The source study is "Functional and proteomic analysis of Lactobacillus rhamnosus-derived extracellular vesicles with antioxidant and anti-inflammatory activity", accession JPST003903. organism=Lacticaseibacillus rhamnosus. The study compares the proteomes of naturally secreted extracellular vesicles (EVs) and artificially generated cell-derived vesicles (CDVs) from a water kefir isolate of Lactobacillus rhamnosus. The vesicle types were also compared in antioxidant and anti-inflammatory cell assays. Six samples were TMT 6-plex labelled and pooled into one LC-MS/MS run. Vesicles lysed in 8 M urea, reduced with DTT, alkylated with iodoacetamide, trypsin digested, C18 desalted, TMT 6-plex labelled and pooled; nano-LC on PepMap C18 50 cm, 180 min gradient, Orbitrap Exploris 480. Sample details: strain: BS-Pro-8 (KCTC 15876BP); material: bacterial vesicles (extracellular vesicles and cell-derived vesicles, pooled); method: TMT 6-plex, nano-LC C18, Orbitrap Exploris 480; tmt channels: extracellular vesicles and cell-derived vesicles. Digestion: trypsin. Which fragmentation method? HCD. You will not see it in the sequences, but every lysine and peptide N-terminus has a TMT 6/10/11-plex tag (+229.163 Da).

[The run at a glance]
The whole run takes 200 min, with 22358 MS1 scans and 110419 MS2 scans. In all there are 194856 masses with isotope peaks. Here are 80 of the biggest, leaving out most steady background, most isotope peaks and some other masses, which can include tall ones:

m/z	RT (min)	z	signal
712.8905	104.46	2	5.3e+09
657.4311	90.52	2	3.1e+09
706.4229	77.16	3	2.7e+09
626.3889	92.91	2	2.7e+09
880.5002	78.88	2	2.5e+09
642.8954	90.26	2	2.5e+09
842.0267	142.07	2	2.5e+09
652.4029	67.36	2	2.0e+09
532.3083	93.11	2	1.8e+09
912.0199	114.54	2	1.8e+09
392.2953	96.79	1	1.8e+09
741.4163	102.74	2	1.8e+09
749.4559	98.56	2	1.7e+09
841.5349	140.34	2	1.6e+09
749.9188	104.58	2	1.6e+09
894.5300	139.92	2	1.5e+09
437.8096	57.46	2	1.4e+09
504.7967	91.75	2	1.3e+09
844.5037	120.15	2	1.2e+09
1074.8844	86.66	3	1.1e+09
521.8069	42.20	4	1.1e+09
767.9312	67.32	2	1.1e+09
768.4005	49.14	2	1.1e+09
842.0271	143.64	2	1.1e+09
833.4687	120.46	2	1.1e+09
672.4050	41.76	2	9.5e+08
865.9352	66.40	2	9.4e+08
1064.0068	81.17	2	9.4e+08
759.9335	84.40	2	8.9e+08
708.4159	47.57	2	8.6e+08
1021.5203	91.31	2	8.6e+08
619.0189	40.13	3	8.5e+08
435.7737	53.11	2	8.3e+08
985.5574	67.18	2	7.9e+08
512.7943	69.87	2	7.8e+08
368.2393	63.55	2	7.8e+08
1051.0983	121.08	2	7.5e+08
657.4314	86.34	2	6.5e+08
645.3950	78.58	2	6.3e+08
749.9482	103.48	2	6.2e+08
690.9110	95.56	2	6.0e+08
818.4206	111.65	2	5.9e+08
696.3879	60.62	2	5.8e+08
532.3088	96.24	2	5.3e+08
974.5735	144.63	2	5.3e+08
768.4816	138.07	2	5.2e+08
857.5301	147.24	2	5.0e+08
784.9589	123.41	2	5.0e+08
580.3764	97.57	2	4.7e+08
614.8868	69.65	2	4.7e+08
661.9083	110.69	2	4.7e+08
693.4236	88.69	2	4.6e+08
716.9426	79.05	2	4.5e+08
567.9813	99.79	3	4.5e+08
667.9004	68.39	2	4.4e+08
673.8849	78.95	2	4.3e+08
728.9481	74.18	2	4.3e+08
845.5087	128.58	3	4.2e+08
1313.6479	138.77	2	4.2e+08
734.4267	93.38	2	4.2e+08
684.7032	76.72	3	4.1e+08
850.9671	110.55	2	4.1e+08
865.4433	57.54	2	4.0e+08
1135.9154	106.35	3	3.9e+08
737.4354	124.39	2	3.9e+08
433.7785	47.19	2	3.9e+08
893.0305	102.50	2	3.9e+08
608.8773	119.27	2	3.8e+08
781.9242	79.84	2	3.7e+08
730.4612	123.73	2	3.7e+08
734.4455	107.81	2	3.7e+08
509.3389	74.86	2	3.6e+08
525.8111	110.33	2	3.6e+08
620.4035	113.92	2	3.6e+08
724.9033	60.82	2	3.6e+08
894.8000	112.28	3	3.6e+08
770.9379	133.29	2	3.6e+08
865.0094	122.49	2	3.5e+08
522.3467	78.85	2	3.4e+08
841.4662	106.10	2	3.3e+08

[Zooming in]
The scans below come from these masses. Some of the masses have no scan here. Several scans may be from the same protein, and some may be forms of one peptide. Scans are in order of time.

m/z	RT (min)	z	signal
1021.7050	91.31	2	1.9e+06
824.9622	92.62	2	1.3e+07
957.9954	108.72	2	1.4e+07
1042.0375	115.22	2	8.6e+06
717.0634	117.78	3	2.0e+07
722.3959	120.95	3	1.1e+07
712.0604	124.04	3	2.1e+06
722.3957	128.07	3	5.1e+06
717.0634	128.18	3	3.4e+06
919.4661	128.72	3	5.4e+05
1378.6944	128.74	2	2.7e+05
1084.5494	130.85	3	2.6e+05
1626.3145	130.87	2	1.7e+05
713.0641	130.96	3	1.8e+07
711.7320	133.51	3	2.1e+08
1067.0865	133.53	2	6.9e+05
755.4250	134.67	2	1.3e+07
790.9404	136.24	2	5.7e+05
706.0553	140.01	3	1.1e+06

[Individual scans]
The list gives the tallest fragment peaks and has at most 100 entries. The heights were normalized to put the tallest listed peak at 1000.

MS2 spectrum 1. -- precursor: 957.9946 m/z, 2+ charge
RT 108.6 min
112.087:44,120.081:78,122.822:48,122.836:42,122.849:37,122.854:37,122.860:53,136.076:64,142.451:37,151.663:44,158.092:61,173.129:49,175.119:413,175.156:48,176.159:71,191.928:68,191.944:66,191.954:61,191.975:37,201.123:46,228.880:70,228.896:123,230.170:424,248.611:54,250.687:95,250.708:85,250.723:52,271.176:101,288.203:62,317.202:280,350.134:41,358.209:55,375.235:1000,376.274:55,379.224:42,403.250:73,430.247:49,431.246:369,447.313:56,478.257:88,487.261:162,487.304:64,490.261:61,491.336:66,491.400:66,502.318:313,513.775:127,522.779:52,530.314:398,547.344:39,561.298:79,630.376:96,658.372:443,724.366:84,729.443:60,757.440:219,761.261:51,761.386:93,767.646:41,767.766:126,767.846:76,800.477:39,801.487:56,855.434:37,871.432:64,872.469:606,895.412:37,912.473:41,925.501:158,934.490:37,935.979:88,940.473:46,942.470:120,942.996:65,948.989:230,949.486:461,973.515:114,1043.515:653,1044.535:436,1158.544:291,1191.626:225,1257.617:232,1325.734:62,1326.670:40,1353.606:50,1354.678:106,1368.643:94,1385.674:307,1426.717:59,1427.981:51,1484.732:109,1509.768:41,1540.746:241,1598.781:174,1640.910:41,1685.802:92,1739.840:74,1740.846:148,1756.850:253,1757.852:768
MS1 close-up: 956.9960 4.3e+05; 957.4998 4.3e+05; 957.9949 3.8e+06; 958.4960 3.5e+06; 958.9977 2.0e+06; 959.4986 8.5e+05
Rank 1: SNVQVDTAFYADSLR [99%]
From: FAD-dependent oxidoreductase (E6L36_12780, A0A508YYN2)
Fragment matches: y1 = 175.119, y2 = 288.203, y3 = 375.235, y4 = 490.261, y5 = 561.298, y6 = 724.366, y7 = 871.432, y8 = 942.470, y9 = 1043.515, y10 = 1158.544, y11 = 1257.617, y12 = 1385.674, y13 = 1484.732, y14 = 1598.781, b1 = 317.202, b2 = 431.246, b3 = 530.314, b4 = 658.372, b5 = 757.440, b6 = 872.469, b7 = 973.515, b9 = 1191.626, b10 = 1354.678, b12 = 1540.746, y1-NH3 = 158.092, y2-NH3 = 271.176, y3-NH3 = 358.209, y12-NH3 = 1368.643, b6-NH3 = 855.434, a2 = 403.250, a3 = 502.318, a4 = 630.376, a5 = 729.443, p-H2O++ = 948.989, p-NH3++ = 949.486, SL-CO internal = 173.129, SL internal = 201.123, YAD internal = 350.134, immonium R-NH3 = 112.087, immonium F = 120.081, immonium Y = 136.076, intact tag = 230.170

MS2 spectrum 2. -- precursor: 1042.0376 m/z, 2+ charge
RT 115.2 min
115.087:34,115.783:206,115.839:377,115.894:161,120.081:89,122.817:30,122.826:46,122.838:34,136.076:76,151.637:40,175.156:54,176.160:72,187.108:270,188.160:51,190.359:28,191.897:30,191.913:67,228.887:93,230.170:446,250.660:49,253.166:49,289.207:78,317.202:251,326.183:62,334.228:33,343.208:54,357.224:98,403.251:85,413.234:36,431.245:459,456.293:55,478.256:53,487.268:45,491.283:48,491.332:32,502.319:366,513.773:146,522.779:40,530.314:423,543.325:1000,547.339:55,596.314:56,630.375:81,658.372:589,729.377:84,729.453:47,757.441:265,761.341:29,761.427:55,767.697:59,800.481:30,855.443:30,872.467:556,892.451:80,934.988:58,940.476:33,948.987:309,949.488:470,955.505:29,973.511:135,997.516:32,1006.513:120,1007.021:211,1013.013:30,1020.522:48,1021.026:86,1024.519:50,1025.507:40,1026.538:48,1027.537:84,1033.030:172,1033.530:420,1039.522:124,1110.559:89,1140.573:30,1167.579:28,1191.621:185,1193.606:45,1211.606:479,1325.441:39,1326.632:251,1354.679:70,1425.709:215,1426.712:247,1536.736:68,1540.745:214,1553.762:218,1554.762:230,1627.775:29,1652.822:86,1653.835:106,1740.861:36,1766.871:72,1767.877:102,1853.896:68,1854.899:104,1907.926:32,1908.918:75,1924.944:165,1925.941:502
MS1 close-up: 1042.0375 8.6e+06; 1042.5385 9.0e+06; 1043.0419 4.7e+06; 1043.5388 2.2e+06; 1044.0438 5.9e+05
Compared with scan 1, this peptide measures about 168.09 Da heavier. Shared peaks include that scan's b3, b4, b5, b6, b7, b9, b10 and b12. Moved by the same mass: scan 1's y1 to 343.208 (y3 here), y2 to 456.293 (y4 here), y3 to 543.325 (y5 here), y6 to 892.451 (y8 here), y7 to 1039.522 (y9 here).
Rank 1: SNVQVDTAFYADSLRPA [99%]
From: FAD-dependent oxidoreductase (E6L36_12780, A0A508YYN2)
Fragment matches: y2 = 187.108, y3 = 343.208, y4 = 456.293, y5 = 543.325, y8 = 892.451, y9 = 1039.522, y10 = 1110.559, y11 = 1211.606, y12 = 1326.632, y14 = 1553.762, y15 = 1652.822, y16 = 1766.871, b1 = 317.202, b2 = 431.245, b3 = 530.314, b4 = 658.372, b5 = 757.441, b6 = 872.467, b7 = 973.511, b9 = 1191.621, b10 = 1354.679, b11 = 1425.709, b12 = 1540.745, b13 = 1627.775, b14 = 1740.861, b15++ = 948.987, b16++ = 997.516, y3-NH3 = 326.183, y11-H2O = 1193.606, y14-NH3 = 1536.736, b2-H2O = 413.234, b6-NH3 = 855.443, b7-H2O = 955.505, b8-H2O = 1026.538, b15-NH3++ = 940.476, a1 = 289.207, a2 = 403.251, a3 = 502.319, a4 = 630.375, p-H2O++ = 1033.030, p-NH3++ = 1033.530, SLR internal = 357.224, immonium F = 120.081, immonium Y = 136.076, intact tag = 230.170, b15++ isotope = 949.488, b11 isotope = 1426.712, y14 isotope = 1554.762, y15 isotope = 1653.835, y16 isotope = 1767.877

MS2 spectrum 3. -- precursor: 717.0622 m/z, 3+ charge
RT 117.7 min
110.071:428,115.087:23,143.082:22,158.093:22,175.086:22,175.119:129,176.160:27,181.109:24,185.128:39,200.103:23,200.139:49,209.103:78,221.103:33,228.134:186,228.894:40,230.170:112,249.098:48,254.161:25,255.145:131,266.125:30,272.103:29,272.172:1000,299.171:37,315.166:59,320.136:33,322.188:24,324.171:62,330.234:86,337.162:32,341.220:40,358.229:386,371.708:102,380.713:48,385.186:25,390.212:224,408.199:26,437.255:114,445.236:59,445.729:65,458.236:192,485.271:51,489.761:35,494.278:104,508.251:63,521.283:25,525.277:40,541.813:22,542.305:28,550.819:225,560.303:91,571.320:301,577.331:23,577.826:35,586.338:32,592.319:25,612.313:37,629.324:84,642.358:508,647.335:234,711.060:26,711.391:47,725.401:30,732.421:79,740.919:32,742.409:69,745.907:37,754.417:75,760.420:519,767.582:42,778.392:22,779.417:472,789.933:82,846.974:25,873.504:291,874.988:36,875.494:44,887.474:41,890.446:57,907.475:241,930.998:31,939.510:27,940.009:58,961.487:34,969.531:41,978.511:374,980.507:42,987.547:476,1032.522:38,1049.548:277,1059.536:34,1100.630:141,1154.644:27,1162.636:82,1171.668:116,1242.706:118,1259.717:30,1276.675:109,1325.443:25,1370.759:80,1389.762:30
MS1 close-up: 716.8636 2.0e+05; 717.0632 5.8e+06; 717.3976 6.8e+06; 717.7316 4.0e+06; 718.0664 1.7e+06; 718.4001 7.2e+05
Rank 1: QW[Oxidation]SLLNLAAQHALGEPR [90%]
From: FAD-dependent oxidoreductase (E6L36_12780, A0A508YYN2)
Fragment matches: y1 = 175.119, y2 = 272.172, y4 = 458.236, y5 = 571.320, y6 = 642.358, y7 = 779.417, y7++ = 390.212, y8 = 907.475, y9 = 978.511, y9++ = 489.761, y10 = 1049.548, y10++ = 525.277, y11 = 1162.636, y12 = 1276.675, y13 = 1389.762, b1 = 358.229, b2 = 560.303, b3 = 647.335, b4 = 760.420, b5 = 873.504, b6 = 987.547, b7 = 1100.630, b8 = 1171.668, b9 = 1242.706, b10 = 1370.759, b11++ = 754.417, b12++ = 789.933, b14++ = 874.988, b15++ = 939.510, y1-NH3 = 158.093, y2-H2O = 254.161, y2-NH3 = 255.145, y8-NH3 = 890.446, y8-H2O++ = 445.236, y8-NH3++ = 445.729, y9-NH3 = 961.487, y10-NH3 = 1032.522, y16-H2O++ = 887.474, b3-H2O = 629.324, b4-H2O = 742.409, b6-H2O = 969.531, b8-NH3 = 1154.644, b11-NH3++ = 745.907, b15-NH3++ = 930.998, a1 = 330.234, a4 = 732.421, p-H2O+++ = 711.060, p-NH3+++ = 711.391, AA-CO internal = 115.087, AA internal = 143.082, HA-CO internal = 181.109, LA internal = 185.128, AQ internal = 200.103, LN-CO internal = 200.139, HA internal = 209.103, LN internal = 228.134, QH internal = 266.125, NLA internal = 299.171, HAL internal = 322.188, AQH internal = 337.162, LLN internal = 341.220, AAQH internal = 408.199, immonium H = 110.071, intact tag = 230.170, b14++ isotope = 875.494, b15++ isotope = 940.009

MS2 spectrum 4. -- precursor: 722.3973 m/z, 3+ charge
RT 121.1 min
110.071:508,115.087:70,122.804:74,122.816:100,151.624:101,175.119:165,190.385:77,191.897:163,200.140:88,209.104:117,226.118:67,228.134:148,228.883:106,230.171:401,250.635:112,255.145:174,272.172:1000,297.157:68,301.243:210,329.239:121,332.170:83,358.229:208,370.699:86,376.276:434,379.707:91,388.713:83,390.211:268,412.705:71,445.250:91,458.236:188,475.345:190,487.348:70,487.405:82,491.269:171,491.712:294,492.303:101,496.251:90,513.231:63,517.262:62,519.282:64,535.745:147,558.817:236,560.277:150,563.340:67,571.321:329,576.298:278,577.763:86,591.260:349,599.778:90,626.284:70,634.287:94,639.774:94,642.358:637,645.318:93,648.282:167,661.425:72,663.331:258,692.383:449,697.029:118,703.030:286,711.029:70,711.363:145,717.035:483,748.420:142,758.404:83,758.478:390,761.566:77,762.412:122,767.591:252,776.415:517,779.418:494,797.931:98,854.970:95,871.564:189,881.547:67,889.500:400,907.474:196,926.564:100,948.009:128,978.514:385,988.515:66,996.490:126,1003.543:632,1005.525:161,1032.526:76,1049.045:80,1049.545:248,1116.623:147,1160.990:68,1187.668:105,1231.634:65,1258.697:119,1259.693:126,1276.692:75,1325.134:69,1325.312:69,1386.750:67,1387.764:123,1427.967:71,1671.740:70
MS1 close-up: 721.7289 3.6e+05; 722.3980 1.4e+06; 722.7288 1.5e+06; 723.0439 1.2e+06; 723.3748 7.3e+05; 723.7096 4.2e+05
Compared with scan 3, this peptide measures about 16.01 Da heavier. Shared peaks include scan 3's y4, y5, y6, y7, y7++, y8, y9 and y10. Shifted by that mass: that scan's b2 to 576.298, b3 to 663.331, b4 to 776.415, b5 to 889.500, b6 to 1003.543.
Rank 1: QW[Dioxidation]SLLNLAAQHALGEPR [90%]
From: FAD-dependent oxidoreductase (E6L36_12780, A0A508YYN2)
Fragment matches: y1 = 175.119, y2 = 272.172, y4 = 458.236, y5 = 571.321, y6 = 642.358, y7 = 779.418, y7++ = 390.211, y8 = 907.474, y9 = 978.514, y10 = 1049.545, b1 = 358.229, b2 = 576.298, b3 = 663.331, b4 = 776.415, b5 = 889.500, b6 = 1003.543, b7 = 1116.623, b8 = 1187.668, b9 = 1258.697, b10 = 1386.750, b11++ = 762.412, b12++ = 797.931, y2-NH3 = 255.145, y10-NH3 = 1032.526, b3-H2O = 645.318, b4-H2O = 758.404, a4 = 748.420, LN-CO internal = 200.140, HA internal = 209.104, LN internal = 228.134, immonium H = 110.071, intact tag = 230.171, b9 isotope = 1259.693

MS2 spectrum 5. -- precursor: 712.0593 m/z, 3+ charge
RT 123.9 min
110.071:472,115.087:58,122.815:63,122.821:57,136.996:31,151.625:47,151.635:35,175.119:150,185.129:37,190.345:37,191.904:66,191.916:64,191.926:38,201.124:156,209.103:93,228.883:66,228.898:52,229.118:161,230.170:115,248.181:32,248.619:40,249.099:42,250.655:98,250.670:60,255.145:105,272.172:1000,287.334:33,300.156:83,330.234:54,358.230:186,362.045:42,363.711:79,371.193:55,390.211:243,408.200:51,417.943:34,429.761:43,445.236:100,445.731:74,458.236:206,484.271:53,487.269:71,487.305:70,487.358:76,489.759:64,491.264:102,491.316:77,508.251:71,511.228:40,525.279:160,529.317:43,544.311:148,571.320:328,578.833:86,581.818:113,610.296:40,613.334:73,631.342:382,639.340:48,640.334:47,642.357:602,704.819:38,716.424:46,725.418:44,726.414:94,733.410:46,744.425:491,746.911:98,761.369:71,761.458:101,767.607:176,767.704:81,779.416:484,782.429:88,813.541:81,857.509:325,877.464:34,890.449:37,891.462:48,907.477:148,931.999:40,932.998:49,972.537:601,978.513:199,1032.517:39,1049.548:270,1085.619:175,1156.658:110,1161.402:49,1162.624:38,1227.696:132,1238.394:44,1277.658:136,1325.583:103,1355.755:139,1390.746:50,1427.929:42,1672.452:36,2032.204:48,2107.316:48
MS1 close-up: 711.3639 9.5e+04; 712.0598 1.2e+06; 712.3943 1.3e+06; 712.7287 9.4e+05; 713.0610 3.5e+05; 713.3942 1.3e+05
Relative to scan 3, this peptide measures about 15.01 Da lighter. The peaks in common include scan 3's y7, y7++, y8, y9, y9++, y10, y10++ and y11. Shifted by that mass: that scan's b6 to 972.537, b7 to 1085.619, b8 to 1156.658, b9 to 1227.696, b10 to 1355.755.
Rank 1: QWSLLN[Deamidated]LAAQHALGEPR [99%]
From: FAD-dependent oxidoreductase (E6L36_12780, A0A508YYN2)
Fragment matches: y1 = 175.119, y2 = 272.172, y4 = 458.236, y5 = 571.320, y6 = 642.357, y7 = 779.416, y7++ = 390.211, y8 = 907.477, y9 = 978.513, y9++ = 489.759, y10 = 1049.548, y10++ = 525.279, y11 = 1162.624, y11++ = 581.818, y12 = 1277.658, y12++ = 639.340, y13 = 1390.746, b1 = 358.230, b2 = 544.311, b3 = 631.342, b4 = 744.425, b5 = 857.509, b6 = 972.537, b7 = 1085.619, b8 = 1156.658, b9 = 1227.696, b10 = 1355.755, b11++ = 746.911, b12++ = 782.429, b15++ = 931.999, y2-NH3 = 255.145, y8-NH3 = 890.449, y8-H2O++ = 445.236, y8-NH3++ = 445.731, y10-NH3 = 1032.517, b3-H2O = 613.334, b4-H2O = 726.414, a1 = 330.234, LA internal = 185.129, SL internal = 201.124, HA internal = 209.103, LN[Deamidated] internal = 229.118, N[Deamidated]LA internal = 300.156, N[Deamidated]LAA internal = 371.193, AAQH internal = 408.200, immonium H = 110.071, intact tag = 230.170

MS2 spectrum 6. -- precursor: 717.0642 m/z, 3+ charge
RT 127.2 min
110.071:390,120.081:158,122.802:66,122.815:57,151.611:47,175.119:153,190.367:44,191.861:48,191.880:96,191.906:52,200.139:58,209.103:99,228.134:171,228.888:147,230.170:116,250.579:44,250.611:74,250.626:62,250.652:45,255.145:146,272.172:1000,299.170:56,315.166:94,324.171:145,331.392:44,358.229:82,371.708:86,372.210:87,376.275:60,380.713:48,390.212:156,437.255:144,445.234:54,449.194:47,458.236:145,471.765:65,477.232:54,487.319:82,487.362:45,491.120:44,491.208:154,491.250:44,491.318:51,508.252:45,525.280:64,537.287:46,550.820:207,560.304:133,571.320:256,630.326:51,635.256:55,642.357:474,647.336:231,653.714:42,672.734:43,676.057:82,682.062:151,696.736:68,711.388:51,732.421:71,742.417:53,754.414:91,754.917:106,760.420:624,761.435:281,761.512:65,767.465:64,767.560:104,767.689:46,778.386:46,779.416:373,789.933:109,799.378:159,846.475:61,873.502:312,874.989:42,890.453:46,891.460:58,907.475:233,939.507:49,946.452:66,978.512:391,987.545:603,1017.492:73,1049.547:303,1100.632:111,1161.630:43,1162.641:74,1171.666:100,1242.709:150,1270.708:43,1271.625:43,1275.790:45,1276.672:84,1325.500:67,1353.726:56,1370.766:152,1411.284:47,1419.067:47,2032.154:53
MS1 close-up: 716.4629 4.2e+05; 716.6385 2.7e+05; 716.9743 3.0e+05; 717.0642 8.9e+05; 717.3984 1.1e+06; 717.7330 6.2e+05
The same precursor as scan 3, but 10 min later. Recurring here: scan 3's y7, y7++, y8, y9, y10, y10++, y11 and y12.
Rank 1: QW[Oxidation]SLLNLAAQHALGEPR [90%]
From: FAD-dependent oxidoreductase (E6L36_12780, A0A508YYN2)
Fragment matches: y1 = 175.119, y2 = 272.172, y4 = 458.236, y5 = 571.320, y6 = 642.357, y7 = 779.416, y7++ = 390.212, y8 = 907.475, y9 = 978.512, y10 = 1049.547, y10++ = 525.280, y11 = 1162.641, y12 = 1276.672, b1 = 358.229, b2 = 560.304, b3 = 647.336, b4 = 760.420, b5 = 873.502, b6 = 987.545, b7 = 1100.632, b8 = 1171.666, b9 = 1242.709, b10 = 1370.766, b11++ = 754.414, b12++ = 789.933, b13++ = 846.475, b14++ = 874.989, b15++ = 939.507, y2-NH3 = 255.145, y8-NH3 = 890.453, y8-H2O++ = 445.234, y12-NH3++ = 630.326, b10-NH3 = 1353.726, a4 = 732.421, p-NH3+++ = 711.388, LN-CO internal = 200.139, HA internal = 209.103, LN internal = 228.134, NLA internal = 299.170, immonium H = 110.071, intact tag = 230.170, b11++ isotope = 754.917

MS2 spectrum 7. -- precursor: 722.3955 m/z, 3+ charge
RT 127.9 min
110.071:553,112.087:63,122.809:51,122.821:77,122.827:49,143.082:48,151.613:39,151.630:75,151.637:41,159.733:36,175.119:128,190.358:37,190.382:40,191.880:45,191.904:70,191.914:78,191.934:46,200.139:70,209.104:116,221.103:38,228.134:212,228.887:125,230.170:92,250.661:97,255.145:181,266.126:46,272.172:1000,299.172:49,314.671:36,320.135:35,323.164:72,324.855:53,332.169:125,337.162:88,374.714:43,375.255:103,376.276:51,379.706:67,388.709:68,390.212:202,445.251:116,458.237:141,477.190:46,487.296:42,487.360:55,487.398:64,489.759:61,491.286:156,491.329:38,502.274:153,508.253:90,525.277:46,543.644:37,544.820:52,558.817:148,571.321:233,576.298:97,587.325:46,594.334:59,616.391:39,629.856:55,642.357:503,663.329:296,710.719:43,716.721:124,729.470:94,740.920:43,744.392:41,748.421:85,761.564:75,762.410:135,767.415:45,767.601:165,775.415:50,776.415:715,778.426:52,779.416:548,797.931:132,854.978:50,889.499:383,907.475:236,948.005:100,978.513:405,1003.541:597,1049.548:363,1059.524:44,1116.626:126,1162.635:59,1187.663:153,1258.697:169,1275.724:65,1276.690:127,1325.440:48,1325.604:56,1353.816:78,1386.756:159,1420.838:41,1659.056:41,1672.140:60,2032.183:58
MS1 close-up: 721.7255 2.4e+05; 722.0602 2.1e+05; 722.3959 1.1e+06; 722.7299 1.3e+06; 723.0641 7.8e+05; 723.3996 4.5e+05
The same precursor as scan 4, but 7 min later. Recurring here: scan 4's y4, y5, y6, y7, y7++, y8, y9 and y10.
Rank 1: QW[Dioxidation]SLLNLAAQHALGEPR [85%]; alternatively none of these [15%]
From: FAD-dependent oxidoreductase (E6L36_12780, A0A508YYN2)
Fragment matches: y1 = 175.119, y2 = 272.172, y4 = 458.237, y5 = 571.321, y6 = 642.357, y7 = 779.416, y7++ = 390.212, y8 = 907.475, y9 = 978.513, y9++ = 489.759, y10 = 1049.548, y10++ = 525.277, y11 = 1162.635, b2 = 576.298, b3 = 663.329, b4 = 776.415, b5 = 889.499, b6 = 1003.541, b7 = 1116.626, b8 = 1187.663, b9 = 1258.697, b10 = 1386.756, b11++ = 762.410, b12++ = 797.931, y2-NH3 = 255.145, a4 = 748.421, p-NH3+++ = 716.721, AA internal = 143.082, LN-CO internal = 200.139, HA internal = 209.104, LN internal = 228.134, QH internal = 266.126, NLA internal = 299.172, AQH internal = 337.162, immonium H = 110.071, immonium R-NH3 = 112.087, intact tag = 230.170

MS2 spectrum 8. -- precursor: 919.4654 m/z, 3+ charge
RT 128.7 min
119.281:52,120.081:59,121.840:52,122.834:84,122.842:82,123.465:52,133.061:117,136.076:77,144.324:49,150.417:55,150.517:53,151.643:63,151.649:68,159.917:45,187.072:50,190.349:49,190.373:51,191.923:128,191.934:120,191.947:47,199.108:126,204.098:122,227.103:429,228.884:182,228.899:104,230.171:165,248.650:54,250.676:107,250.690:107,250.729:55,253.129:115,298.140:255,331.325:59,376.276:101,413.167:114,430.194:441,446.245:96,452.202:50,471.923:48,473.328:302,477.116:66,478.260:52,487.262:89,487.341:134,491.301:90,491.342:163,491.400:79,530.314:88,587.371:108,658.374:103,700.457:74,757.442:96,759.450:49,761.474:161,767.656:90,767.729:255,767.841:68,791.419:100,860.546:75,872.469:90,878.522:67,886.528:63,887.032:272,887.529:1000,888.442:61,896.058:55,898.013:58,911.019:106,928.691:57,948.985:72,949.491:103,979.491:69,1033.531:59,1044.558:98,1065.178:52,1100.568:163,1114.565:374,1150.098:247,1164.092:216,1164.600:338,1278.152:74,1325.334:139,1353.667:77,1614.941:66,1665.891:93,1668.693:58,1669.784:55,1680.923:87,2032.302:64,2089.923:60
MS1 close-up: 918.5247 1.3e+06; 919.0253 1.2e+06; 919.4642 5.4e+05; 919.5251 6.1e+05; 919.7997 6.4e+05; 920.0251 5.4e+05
Compared with scan 2, the neutral mass is about 673.31 Da heavier. Shared peaks include scan 2's b3, b4, b5, b6 and b15++.
Rank 1: SNVQVDTAFYADSLRPAYVPEAN [90%]
From: FAD-dependent oxidoreductase (E6L36_12780, A0A508YYN2)
Fragment matches: y1 = 133.061, y2 = 204.098, y4 = 430.194, b3 = 530.314, b4 = 658.374, b5 = 757.442, b6 = 872.469, b8 = 1044.558, b15++ = 948.985, b18++ = 1114.565, b19++ = 1164.092, y2-NH3 = 187.072, y4-NH3 = 413.167, immonium F = 120.081, immonium Y = 136.076, intact tag = 230.171, b15++ isotope = 949.491, b19++ isotope = 1164.600

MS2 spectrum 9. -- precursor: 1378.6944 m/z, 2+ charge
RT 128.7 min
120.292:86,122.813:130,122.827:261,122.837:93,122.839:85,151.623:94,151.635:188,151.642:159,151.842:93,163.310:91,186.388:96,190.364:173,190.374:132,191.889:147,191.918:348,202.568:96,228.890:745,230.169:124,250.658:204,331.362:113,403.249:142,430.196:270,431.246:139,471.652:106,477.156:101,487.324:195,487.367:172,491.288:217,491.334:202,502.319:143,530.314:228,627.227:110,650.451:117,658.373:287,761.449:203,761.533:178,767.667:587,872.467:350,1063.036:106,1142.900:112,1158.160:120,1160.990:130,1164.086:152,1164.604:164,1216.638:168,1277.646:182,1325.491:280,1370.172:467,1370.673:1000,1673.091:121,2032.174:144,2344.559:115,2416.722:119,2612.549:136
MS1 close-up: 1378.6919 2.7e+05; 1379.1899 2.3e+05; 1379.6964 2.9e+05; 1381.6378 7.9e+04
The same neutral mass as scan 8, at another charge and at about the same time. The peaks in common include that scan's b3, b4, b6, b19++ and y4.
Rank 1: SNVQVDTAFYADSLRPAYVPEAN [80%]; alternatively none of these [20%]
From: FAD-dependent oxidoreductase (E6L36_12780, A0A508YYN2), if the peptide is right
Fragment matches: y4 = 430.196, y11 = 1216.638, b2 = 431.246, b3 = 530.314, b4 = 658.373, b6 = 872.467, b19++ = 1164.086, a2 = 403.249, a3 = 502.319, p-NH3++ = 1370.172, intact tag = 230.169, p-NH3++ isotope = 1370.673

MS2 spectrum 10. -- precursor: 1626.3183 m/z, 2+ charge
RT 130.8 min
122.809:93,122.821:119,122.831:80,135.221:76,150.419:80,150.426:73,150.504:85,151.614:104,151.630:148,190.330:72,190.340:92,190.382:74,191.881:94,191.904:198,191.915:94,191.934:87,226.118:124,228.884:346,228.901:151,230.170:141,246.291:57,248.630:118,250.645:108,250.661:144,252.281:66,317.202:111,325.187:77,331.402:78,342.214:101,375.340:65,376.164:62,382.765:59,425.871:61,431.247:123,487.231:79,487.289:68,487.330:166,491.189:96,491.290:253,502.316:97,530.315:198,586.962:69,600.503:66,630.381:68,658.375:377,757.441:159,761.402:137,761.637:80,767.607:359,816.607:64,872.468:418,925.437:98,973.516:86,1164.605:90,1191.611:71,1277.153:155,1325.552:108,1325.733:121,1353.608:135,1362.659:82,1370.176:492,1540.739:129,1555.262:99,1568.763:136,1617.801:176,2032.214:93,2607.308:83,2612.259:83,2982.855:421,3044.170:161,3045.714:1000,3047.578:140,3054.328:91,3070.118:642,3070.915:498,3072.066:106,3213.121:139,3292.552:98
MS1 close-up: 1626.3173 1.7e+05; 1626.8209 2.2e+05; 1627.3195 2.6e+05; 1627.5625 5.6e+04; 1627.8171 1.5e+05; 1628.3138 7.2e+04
Relative to scan 8, the neutral mass is about 495.25 Da heavier. Shared peaks include scan 8's b3, b4, b5 and b6. Shifted by that mass: that scan's y4 to 925.437 (y9 here).
Rank 1: SNVQVDTAFYADSLRPAYVPEANGNPQV [90%]
From: FAD-dependent oxidoreductase (E6L36_12780, A0A508YYN2)
Fragment matches: y9 = 925.437, b1 = 317.202, b2 = 431.247, b3 = 530.315, b4 = 658.375, b5 = 757.441, b6 = 872.468, b7 = 973.516, b9 = 1191.611, b12 = 1540.739, b21++ = 1277.153, y3-H2O = 325.187, b22-NH3 = 2607.308, a3 = 502.316, a4 = 630.381, p-NH3++ = 1617.801, intact tag = 230.170

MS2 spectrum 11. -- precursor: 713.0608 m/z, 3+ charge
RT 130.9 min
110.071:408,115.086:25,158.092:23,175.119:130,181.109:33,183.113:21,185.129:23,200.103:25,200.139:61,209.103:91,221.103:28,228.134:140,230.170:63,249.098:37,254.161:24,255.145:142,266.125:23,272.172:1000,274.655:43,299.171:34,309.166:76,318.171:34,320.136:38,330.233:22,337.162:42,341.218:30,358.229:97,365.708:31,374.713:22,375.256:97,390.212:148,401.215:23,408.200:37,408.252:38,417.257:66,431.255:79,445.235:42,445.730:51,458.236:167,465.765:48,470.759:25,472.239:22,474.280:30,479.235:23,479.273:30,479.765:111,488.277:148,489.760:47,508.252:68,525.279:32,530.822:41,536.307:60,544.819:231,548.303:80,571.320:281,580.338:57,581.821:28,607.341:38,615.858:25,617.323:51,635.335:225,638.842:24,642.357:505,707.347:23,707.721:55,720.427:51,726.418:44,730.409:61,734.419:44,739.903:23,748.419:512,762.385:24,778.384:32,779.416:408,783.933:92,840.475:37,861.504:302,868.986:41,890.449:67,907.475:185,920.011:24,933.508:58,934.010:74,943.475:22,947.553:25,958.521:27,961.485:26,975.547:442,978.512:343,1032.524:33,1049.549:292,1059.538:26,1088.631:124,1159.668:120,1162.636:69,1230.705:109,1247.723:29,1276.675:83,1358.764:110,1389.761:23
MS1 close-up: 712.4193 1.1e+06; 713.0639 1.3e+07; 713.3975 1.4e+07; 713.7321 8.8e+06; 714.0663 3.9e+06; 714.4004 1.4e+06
Relative to scan 5, this peptide measures about 3.00 Da heavier. The peaks in common include scan 5's y7++, y8, y9, y9++, y10, y10++, y11 and y11++. Shifted by that mass: that scan's b6 to 975.547, b7 to 1088.631, b8 to 1159.668, b9 to 1230.705, b10 to 1358.764.
Rank 1: QW[Trp->Kynurenin]SLLNLAAQHALGEPR [90%]
From: FAD-dependent oxidoreductase (E6L36_12780, A0A508YYN2)
Fragment matches: y1 = 175.119, y2 = 272.172, y3 = 401.215, y4 = 458.236, y5 = 571.320, y6 = 642.357, y7 = 779.416, y7++ = 390.212, y8 = 907.475, y9 = 978.512, y9++ = 489.760, y10 = 1049.549, y10++ = 525.279, y11 = 1162.636, y11++ = 581.821, y12 = 1276.675, y12++ = 638.842, y13 = 1389.761, b1 = 358.229, b2 = 548.303, b3 = 635.335, b4 = 748.419, b5 = 861.504, b6 = 975.547, b7 = 1088.631, b8 = 1159.668, b9 = 1230.705, b10 = 1358.764, b12++ = 783.933, b13++ = 840.475, b14++ = 868.986, b15++ = 933.508, y1-NH3 = 158.092, y2-H2O = 254.161, y2-NH3 = 255.145, y7-NH3 = 762.385, y8-NH3 = 890.449, y8-H2O++ = 445.235, y8-NH3++ = 445.730, y9-NH3 = 961.485, y10-NH3 = 1032.524, b3-H2O = 617.323, b4-H2O = 730.409, b6-NH3 = 958.521, b11-NH3++ = 739.903, a1 = 330.233, a3 = 607.341, a4 = 720.427, a6 = 947.553, HA-CO internal = 181.109, LA internal = 185.129, AQ internal = 200.103, LN-CO internal = 200.139, HA internal = 209.103, LN internal = 228.134, QH internal = 266.125, NLA internal = 299.171, AQH internal = 337.162, LLN internal = 341.218, AAQH internal = 408.200, immonium H = 110.071, intact tag = 230.170, b15++ isotope = 934.010

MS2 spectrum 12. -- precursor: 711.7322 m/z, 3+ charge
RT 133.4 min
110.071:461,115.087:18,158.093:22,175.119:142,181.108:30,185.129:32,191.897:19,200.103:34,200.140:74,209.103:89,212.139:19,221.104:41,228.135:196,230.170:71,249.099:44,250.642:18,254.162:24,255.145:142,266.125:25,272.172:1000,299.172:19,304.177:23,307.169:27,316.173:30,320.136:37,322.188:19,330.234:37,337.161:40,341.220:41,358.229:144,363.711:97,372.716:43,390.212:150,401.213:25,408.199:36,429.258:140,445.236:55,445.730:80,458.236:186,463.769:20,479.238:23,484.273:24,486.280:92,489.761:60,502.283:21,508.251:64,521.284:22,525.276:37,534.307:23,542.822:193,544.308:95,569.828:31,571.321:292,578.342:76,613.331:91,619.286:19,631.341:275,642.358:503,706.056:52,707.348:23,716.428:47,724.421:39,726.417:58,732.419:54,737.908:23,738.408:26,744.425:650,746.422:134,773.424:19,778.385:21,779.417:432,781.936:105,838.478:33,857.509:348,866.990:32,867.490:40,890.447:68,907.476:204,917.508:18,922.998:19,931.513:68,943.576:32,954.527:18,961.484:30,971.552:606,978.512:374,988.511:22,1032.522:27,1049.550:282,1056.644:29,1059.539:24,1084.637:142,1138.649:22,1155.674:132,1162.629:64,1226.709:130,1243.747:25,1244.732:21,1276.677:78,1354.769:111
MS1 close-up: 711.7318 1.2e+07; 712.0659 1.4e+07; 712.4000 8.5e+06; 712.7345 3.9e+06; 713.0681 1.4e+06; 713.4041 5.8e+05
Against scan 5, this peptide measures about 0.98 Da lighter. Recurring here: that scan's y7, y7++, y8, y9, y9++, y10, y10++ and y11. Shifted by that mass: scan 5's b6 to 971.552, b7 to 1084.637, b8 to 1155.674, b9 to 1226.709, b10 to 1354.769.
Rank 1: QWSLLNLAAQHALGEPR [99%]
From: FAD-dependent oxidoreductase (E6L36_12780, A0A508YYN2)
Fragment matches: y1 = 175.119, y2 = 272.172, y3 = 401.213, y4 = 458.236, y5 = 571.321, y6 = 642.358, y7 = 779.417, y7++ = 390.212, y8 = 907.476, y9 = 978.512, y9++ = 489.761, y10 = 1049.550, y10++ = 525.276, y11 = 1162.629, y12 = 1276.677, b1 = 358.229, b2 = 544.308, b3 = 631.341, b4 = 744.425, b5 = 857.509, b6 = 971.552, b7 = 1084.637, b8 = 1155.674, b9 = 1226.709, b10 = 1354.769, b11++ = 746.422, b12++ = 781.936, b13++ = 838.478, b14++ = 866.990, b15++ = 931.513, y1-NH3 = 158.093, y2-H2O = 254.162, y2-NH3 = 255.145, y8-NH3 = 890.447, y8-H2O++ = 445.236, y8-NH3++ = 445.730, y9-NH3 = 961.484, y10-NH3 = 1032.522, b3-H2O = 613.331, b4-H2O = 726.417, b6-NH3 = 954.527, b8-NH3 = 1138.649, b11-NH3++ = 737.908, b12-NH3++ = 773.424, b15-NH3++ = 922.998, a1 = 330.234, a4 = 716.428, a7 = 1056.644, p-NH3+++ = 706.056, HA-CO internal = 181.108, LA internal = 185.129, AQ internal = 200.103, LN-CO internal = 200.140, HA internal = 209.103, LN internal = 228.135, QH internal = 266.125, NLA internal = 299.172, HAL internal = 322.188, AQH internal = 337.161, LLN internal = 341.220, AAQH internal = 408.199, immonium H = 110.071, intact tag = 230.170, b11-NH3++ isotope = 738.408, b14++ isotope = 867.490

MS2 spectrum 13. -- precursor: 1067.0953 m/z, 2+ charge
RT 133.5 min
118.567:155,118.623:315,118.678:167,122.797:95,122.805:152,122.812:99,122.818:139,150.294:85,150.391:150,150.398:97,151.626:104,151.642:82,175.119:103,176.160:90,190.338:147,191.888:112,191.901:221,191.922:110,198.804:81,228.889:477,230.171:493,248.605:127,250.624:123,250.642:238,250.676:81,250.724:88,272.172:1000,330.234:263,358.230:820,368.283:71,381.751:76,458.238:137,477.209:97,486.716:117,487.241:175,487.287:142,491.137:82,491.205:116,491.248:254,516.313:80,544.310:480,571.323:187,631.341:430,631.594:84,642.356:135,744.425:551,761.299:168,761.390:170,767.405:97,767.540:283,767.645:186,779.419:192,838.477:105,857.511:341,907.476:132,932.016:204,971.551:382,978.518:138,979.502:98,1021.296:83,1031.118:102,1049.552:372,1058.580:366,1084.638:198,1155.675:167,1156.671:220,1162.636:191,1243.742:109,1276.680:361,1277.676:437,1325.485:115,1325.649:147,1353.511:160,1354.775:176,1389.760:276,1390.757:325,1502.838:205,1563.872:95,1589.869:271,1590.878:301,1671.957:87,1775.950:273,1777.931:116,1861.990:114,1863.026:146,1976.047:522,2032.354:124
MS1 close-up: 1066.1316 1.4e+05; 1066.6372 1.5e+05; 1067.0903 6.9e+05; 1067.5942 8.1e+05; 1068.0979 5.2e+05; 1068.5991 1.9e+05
The same neutral mass as scan 12, in a different charge state and at about the same time. The peaks in common include that scan's y5, y6, y7, y8, y9, y10, y11 and y12.
Rank 1: QWSLLNLAAQHALGEPR [99%]
From: FAD-dependent oxidoreductase (E6L36_12780, A0A508YYN2)
Fragment matches: y1 = 175.119, y2 = 272.172, y4 = 458.238, y5 = 571.323, y6 = 642.356, y7 = 779.419, y8 = 907.476, y9 = 978.518, y10 = 1049.552, y11 = 1162.636, y12 = 1276.680, y13 = 1389.760, y14 = 1502.838, y15 = 1589.869, y16 = 1775.950, b1 = 358.230, b2 = 544.310, b3 = 631.341, b4 = 744.425, b5 = 857.511, b6 = 971.551, b7 = 1084.638, b8 = 1155.675, b10 = 1354.775, b13++ = 838.477, a1 = 330.234, a2 = 516.313, p-NH3++ = 1058.580, intact tag = 230.171, b8 isotope = 1156.671, y12 isotope = 1277.676, y13 isotope = 1390.757, y15 isotope = 1590.878

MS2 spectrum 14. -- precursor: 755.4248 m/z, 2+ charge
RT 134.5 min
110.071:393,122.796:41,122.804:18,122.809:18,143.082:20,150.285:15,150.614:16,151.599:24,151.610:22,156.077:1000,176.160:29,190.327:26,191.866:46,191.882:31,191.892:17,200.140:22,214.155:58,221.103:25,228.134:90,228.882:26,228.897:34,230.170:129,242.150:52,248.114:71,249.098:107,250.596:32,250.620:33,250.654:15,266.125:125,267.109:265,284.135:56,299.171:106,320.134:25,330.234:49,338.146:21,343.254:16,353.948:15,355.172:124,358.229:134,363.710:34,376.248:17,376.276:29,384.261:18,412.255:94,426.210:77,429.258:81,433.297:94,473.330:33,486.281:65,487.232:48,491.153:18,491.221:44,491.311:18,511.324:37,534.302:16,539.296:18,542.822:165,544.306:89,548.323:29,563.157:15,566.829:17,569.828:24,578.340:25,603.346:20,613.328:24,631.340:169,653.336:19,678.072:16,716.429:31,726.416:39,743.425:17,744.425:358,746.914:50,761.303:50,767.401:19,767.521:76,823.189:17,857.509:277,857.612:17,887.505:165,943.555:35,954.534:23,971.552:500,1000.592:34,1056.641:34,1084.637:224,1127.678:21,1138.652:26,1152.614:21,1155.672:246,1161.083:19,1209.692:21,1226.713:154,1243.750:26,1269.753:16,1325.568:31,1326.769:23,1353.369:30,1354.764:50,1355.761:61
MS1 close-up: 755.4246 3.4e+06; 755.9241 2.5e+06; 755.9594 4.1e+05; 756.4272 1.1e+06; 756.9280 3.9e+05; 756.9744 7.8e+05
Relative to scan 12, this peptide measures about 623.34 Da lighter. Recurring here: scan 12's b3, b4, b5, b6, b7, b8, b9 and b10. Moved by the same mass: scan 12's y7 to 156.077 (y1 here), y8 to 284.135 (y2 here), y9 to 355.172 (y3 here), y10 to 426.210 (y4 here), y11 to 539.296 (y5 here).
Rank 1: QWSLLNLAAQH [99%]
From: FAD-dependent oxidoreductase (E6L36_12780, A0A508YYN2)
Fragment matches: y1 = 156.077, y2 = 284.135, y3 = 355.172, y4 = 426.210, y5 = 539.296, y6 = 653.336, y10 = 1152.614, b1 = 358.229, b2 = 544.306, b3 = 631.340, b4 = 744.425, b5 = 857.509, b6 = 971.552, b7 = 1084.637, b8 = 1155.672, b9 = 1226.713, b10 = 1354.764, y2-H2O = 266.125, y2-NH3 = 267.109, y3-NH3 = 338.146, b3-H2O = 613.328, b4-H2O = 726.416, b8-NH3 = 1138.652, b9-NH3 = 1209.692, a1 = 330.234, a3 = 603.346, a4 = 716.429, a6 = 943.555, a7 = 1056.641, a8 = 1127.678, a10 = 1326.769, p-NH3++ = 746.914, AA internal = 143.082, LN-CO internal = 200.140, LN internal = 228.134, NLA internal = 299.171, LNLA internal = 412.255, immonium H = 110.071, intact tag = 230.170, b10 isotope = 1355.761

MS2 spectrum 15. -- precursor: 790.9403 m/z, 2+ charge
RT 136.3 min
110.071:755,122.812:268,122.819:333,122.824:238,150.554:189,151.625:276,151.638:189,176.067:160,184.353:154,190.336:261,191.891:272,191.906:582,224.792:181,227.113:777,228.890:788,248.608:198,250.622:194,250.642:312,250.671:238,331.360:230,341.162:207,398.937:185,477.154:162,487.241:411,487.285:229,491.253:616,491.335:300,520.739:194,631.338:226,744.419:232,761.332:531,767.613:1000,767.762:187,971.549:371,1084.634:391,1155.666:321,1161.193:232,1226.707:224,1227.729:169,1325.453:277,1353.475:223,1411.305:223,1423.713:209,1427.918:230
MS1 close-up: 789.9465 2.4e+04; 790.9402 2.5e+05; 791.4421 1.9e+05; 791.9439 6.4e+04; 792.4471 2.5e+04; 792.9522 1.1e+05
Relative to scan 14, this peptide measures about 71.03 Da heavier. Recurring here: that scan's b3, b4, b6, b7, b8 and b9. Shifted by that mass: that scan's y1 to 227.113 (y2 here).
Rank 1: QWSLLNLAAQHA [99%]
From: FAD-dependent oxidoreductase (E6L36_12780, A0A508YYN2)
Fragment matches: y2 = 227.113, b3 = 631.338, b4 = 744.419, b6 = 971.549, b7 = 1084.634, b8 = 1155.666, b9 = 1226.707, immonium H = 110.071

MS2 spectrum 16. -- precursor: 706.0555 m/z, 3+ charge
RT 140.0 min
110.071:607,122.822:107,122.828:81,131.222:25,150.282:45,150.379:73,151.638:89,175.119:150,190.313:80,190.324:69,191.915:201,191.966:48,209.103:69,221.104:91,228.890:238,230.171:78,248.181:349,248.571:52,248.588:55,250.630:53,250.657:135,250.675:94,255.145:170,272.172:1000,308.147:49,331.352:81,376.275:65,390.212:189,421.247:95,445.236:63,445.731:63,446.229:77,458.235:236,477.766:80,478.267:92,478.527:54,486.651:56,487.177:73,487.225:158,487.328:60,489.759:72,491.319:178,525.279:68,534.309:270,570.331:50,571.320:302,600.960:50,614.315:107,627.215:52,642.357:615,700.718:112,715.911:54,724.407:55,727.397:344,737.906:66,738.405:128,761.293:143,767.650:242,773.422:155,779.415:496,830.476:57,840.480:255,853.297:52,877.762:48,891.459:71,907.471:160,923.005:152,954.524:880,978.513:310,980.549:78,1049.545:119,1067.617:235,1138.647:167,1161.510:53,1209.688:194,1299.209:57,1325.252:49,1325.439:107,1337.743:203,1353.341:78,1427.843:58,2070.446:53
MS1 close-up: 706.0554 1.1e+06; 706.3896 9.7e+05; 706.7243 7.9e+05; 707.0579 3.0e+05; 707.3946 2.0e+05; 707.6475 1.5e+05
Compared with scan 12, the neutral mass is about 17.03 Da lighter. Shared peaks include that scan's y6, y7, y7++, y8, y9, y9++, y10 and y10++. Shifted by that mass: scan 12's b3 to 614.315, b4 to 727.397, b5 to 840.480, b6 to 954.524, b7 to 1067.617.
Rank 1: Q[Ammonia-loss]WSLLNLAAQHALGEPR [70%]; alternatively none of these [30%]
From: FAD-dependent oxidoreductase (E6L36_12780, A0A508YYN2), if the peptide is right
Fragment matches: y1 = 175.119, y2 = 272.172, y4 = 458.235, y5 = 571.320, y6 = 642.357, y7 = 779.415, y7++ = 390.212, y8 = 907.471, y9 = 978.513, y9++ = 489.759, y10 = 1049.545, y10++ = 525.279, b3 = 614.315, b4 = 727.397, b5 = 840.480, b6 = 954.524, b7 = 1067.617, b8 = 1138.647, b9 = 1209.688, b10 = 1337.743, b11++ = 737.906, b12++ = 773.422, b15++ = 923.005, y2-NH3 = 255.145, y8-H2O++ = 445.236, y8-NH3++ = 445.731, HA internal = 209.103, immonium H = 110.071, intact tag = 230.171

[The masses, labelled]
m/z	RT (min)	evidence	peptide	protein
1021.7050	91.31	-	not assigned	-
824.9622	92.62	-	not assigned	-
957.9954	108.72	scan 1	SNVQVDTAFYADSLR	FAD-dependent oxidoreductase (A0A508YYN2)
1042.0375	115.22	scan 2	SNVQVDTAFYADSLRPA	FAD-dependent oxidoreductase (A0A508YYN2)
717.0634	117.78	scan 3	QW[Oxidation]SLLNLAAQHALGEPR	FAD-dependent oxidoreductase (A0A508YYN2)
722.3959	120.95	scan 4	QW[Dioxidation]SLLNLAAQHALGEPR	FAD-dependent oxidoreductase (A0A508YYN2)
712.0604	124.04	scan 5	QWSLLN[Deamidated]LAAQHALGEPR	FAD-dependent oxidoreductase (A0A508YYN2)
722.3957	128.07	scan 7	QW[Dioxidation]SLLNLAAQHALGEPR	FAD-dependent oxidoreductase (A0A508YYN2)
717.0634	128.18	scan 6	QW[Oxidation]SLLNLAAQHALGEPR	FAD-dependent oxidoreductase (A0A508YYN2)
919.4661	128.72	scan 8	SNVQVDTAFYADSLRPAYVPEAN	FAD-dependent oxidoreductase (A0A508YYN2)
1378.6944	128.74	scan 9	SNVQVDTAFYADSLRPAYVPEAN (uncertain)	FAD-dependent oxidoreductase (A0A508YYN2), if the peptide is right
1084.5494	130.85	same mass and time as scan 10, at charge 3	SNVQVDTAFYADSLRPAYVPEANGNPQV	FAD-dependent oxidoreductase (A0A508YYN2)
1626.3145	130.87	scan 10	SNVQVDTAFYADSLRPAYVPEANGNPQV	FAD-dependent oxidoreductase (A0A508YYN2)
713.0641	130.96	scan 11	QW[Trp->Kynurenin]SLLNLAAQHALGEPR	FAD-dependent oxidoreductase (A0A508YYN2)
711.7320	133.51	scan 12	QWSLLNLAAQHALGEPR	FAD-dependent oxidoreductase (A0A508YYN2)
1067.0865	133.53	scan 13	QWSLLNLAAQHALGEPR	FAD-dependent oxidoreductase (A0A508YYN2)
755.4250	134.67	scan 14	QWSLLNLAAQH	FAD-dependent oxidoreductase (A0A508YYN2)
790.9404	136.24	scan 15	QWSLLNLAAQHA	FAD-dependent oxidoreductase (A0A508YYN2)
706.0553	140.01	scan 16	Q[Ammonia-loss]WSLLNLAAQHALGEPR (uncertain)	FAD-dependent oxidoreductase (A0A508YYN2), if the peptide is right

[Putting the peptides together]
- Scans 1, 2, 3, 4, 5, 6, 7, 8, 10, 11, 12, 13, 14 and 15: 7 peptides of FAD-dependent oxidoreductase (E6L36_12780, A0A508YYN2). These scans cover residues 354-381 and 439-455 of its 456 residues. Scans 9 and 16 may belong here too.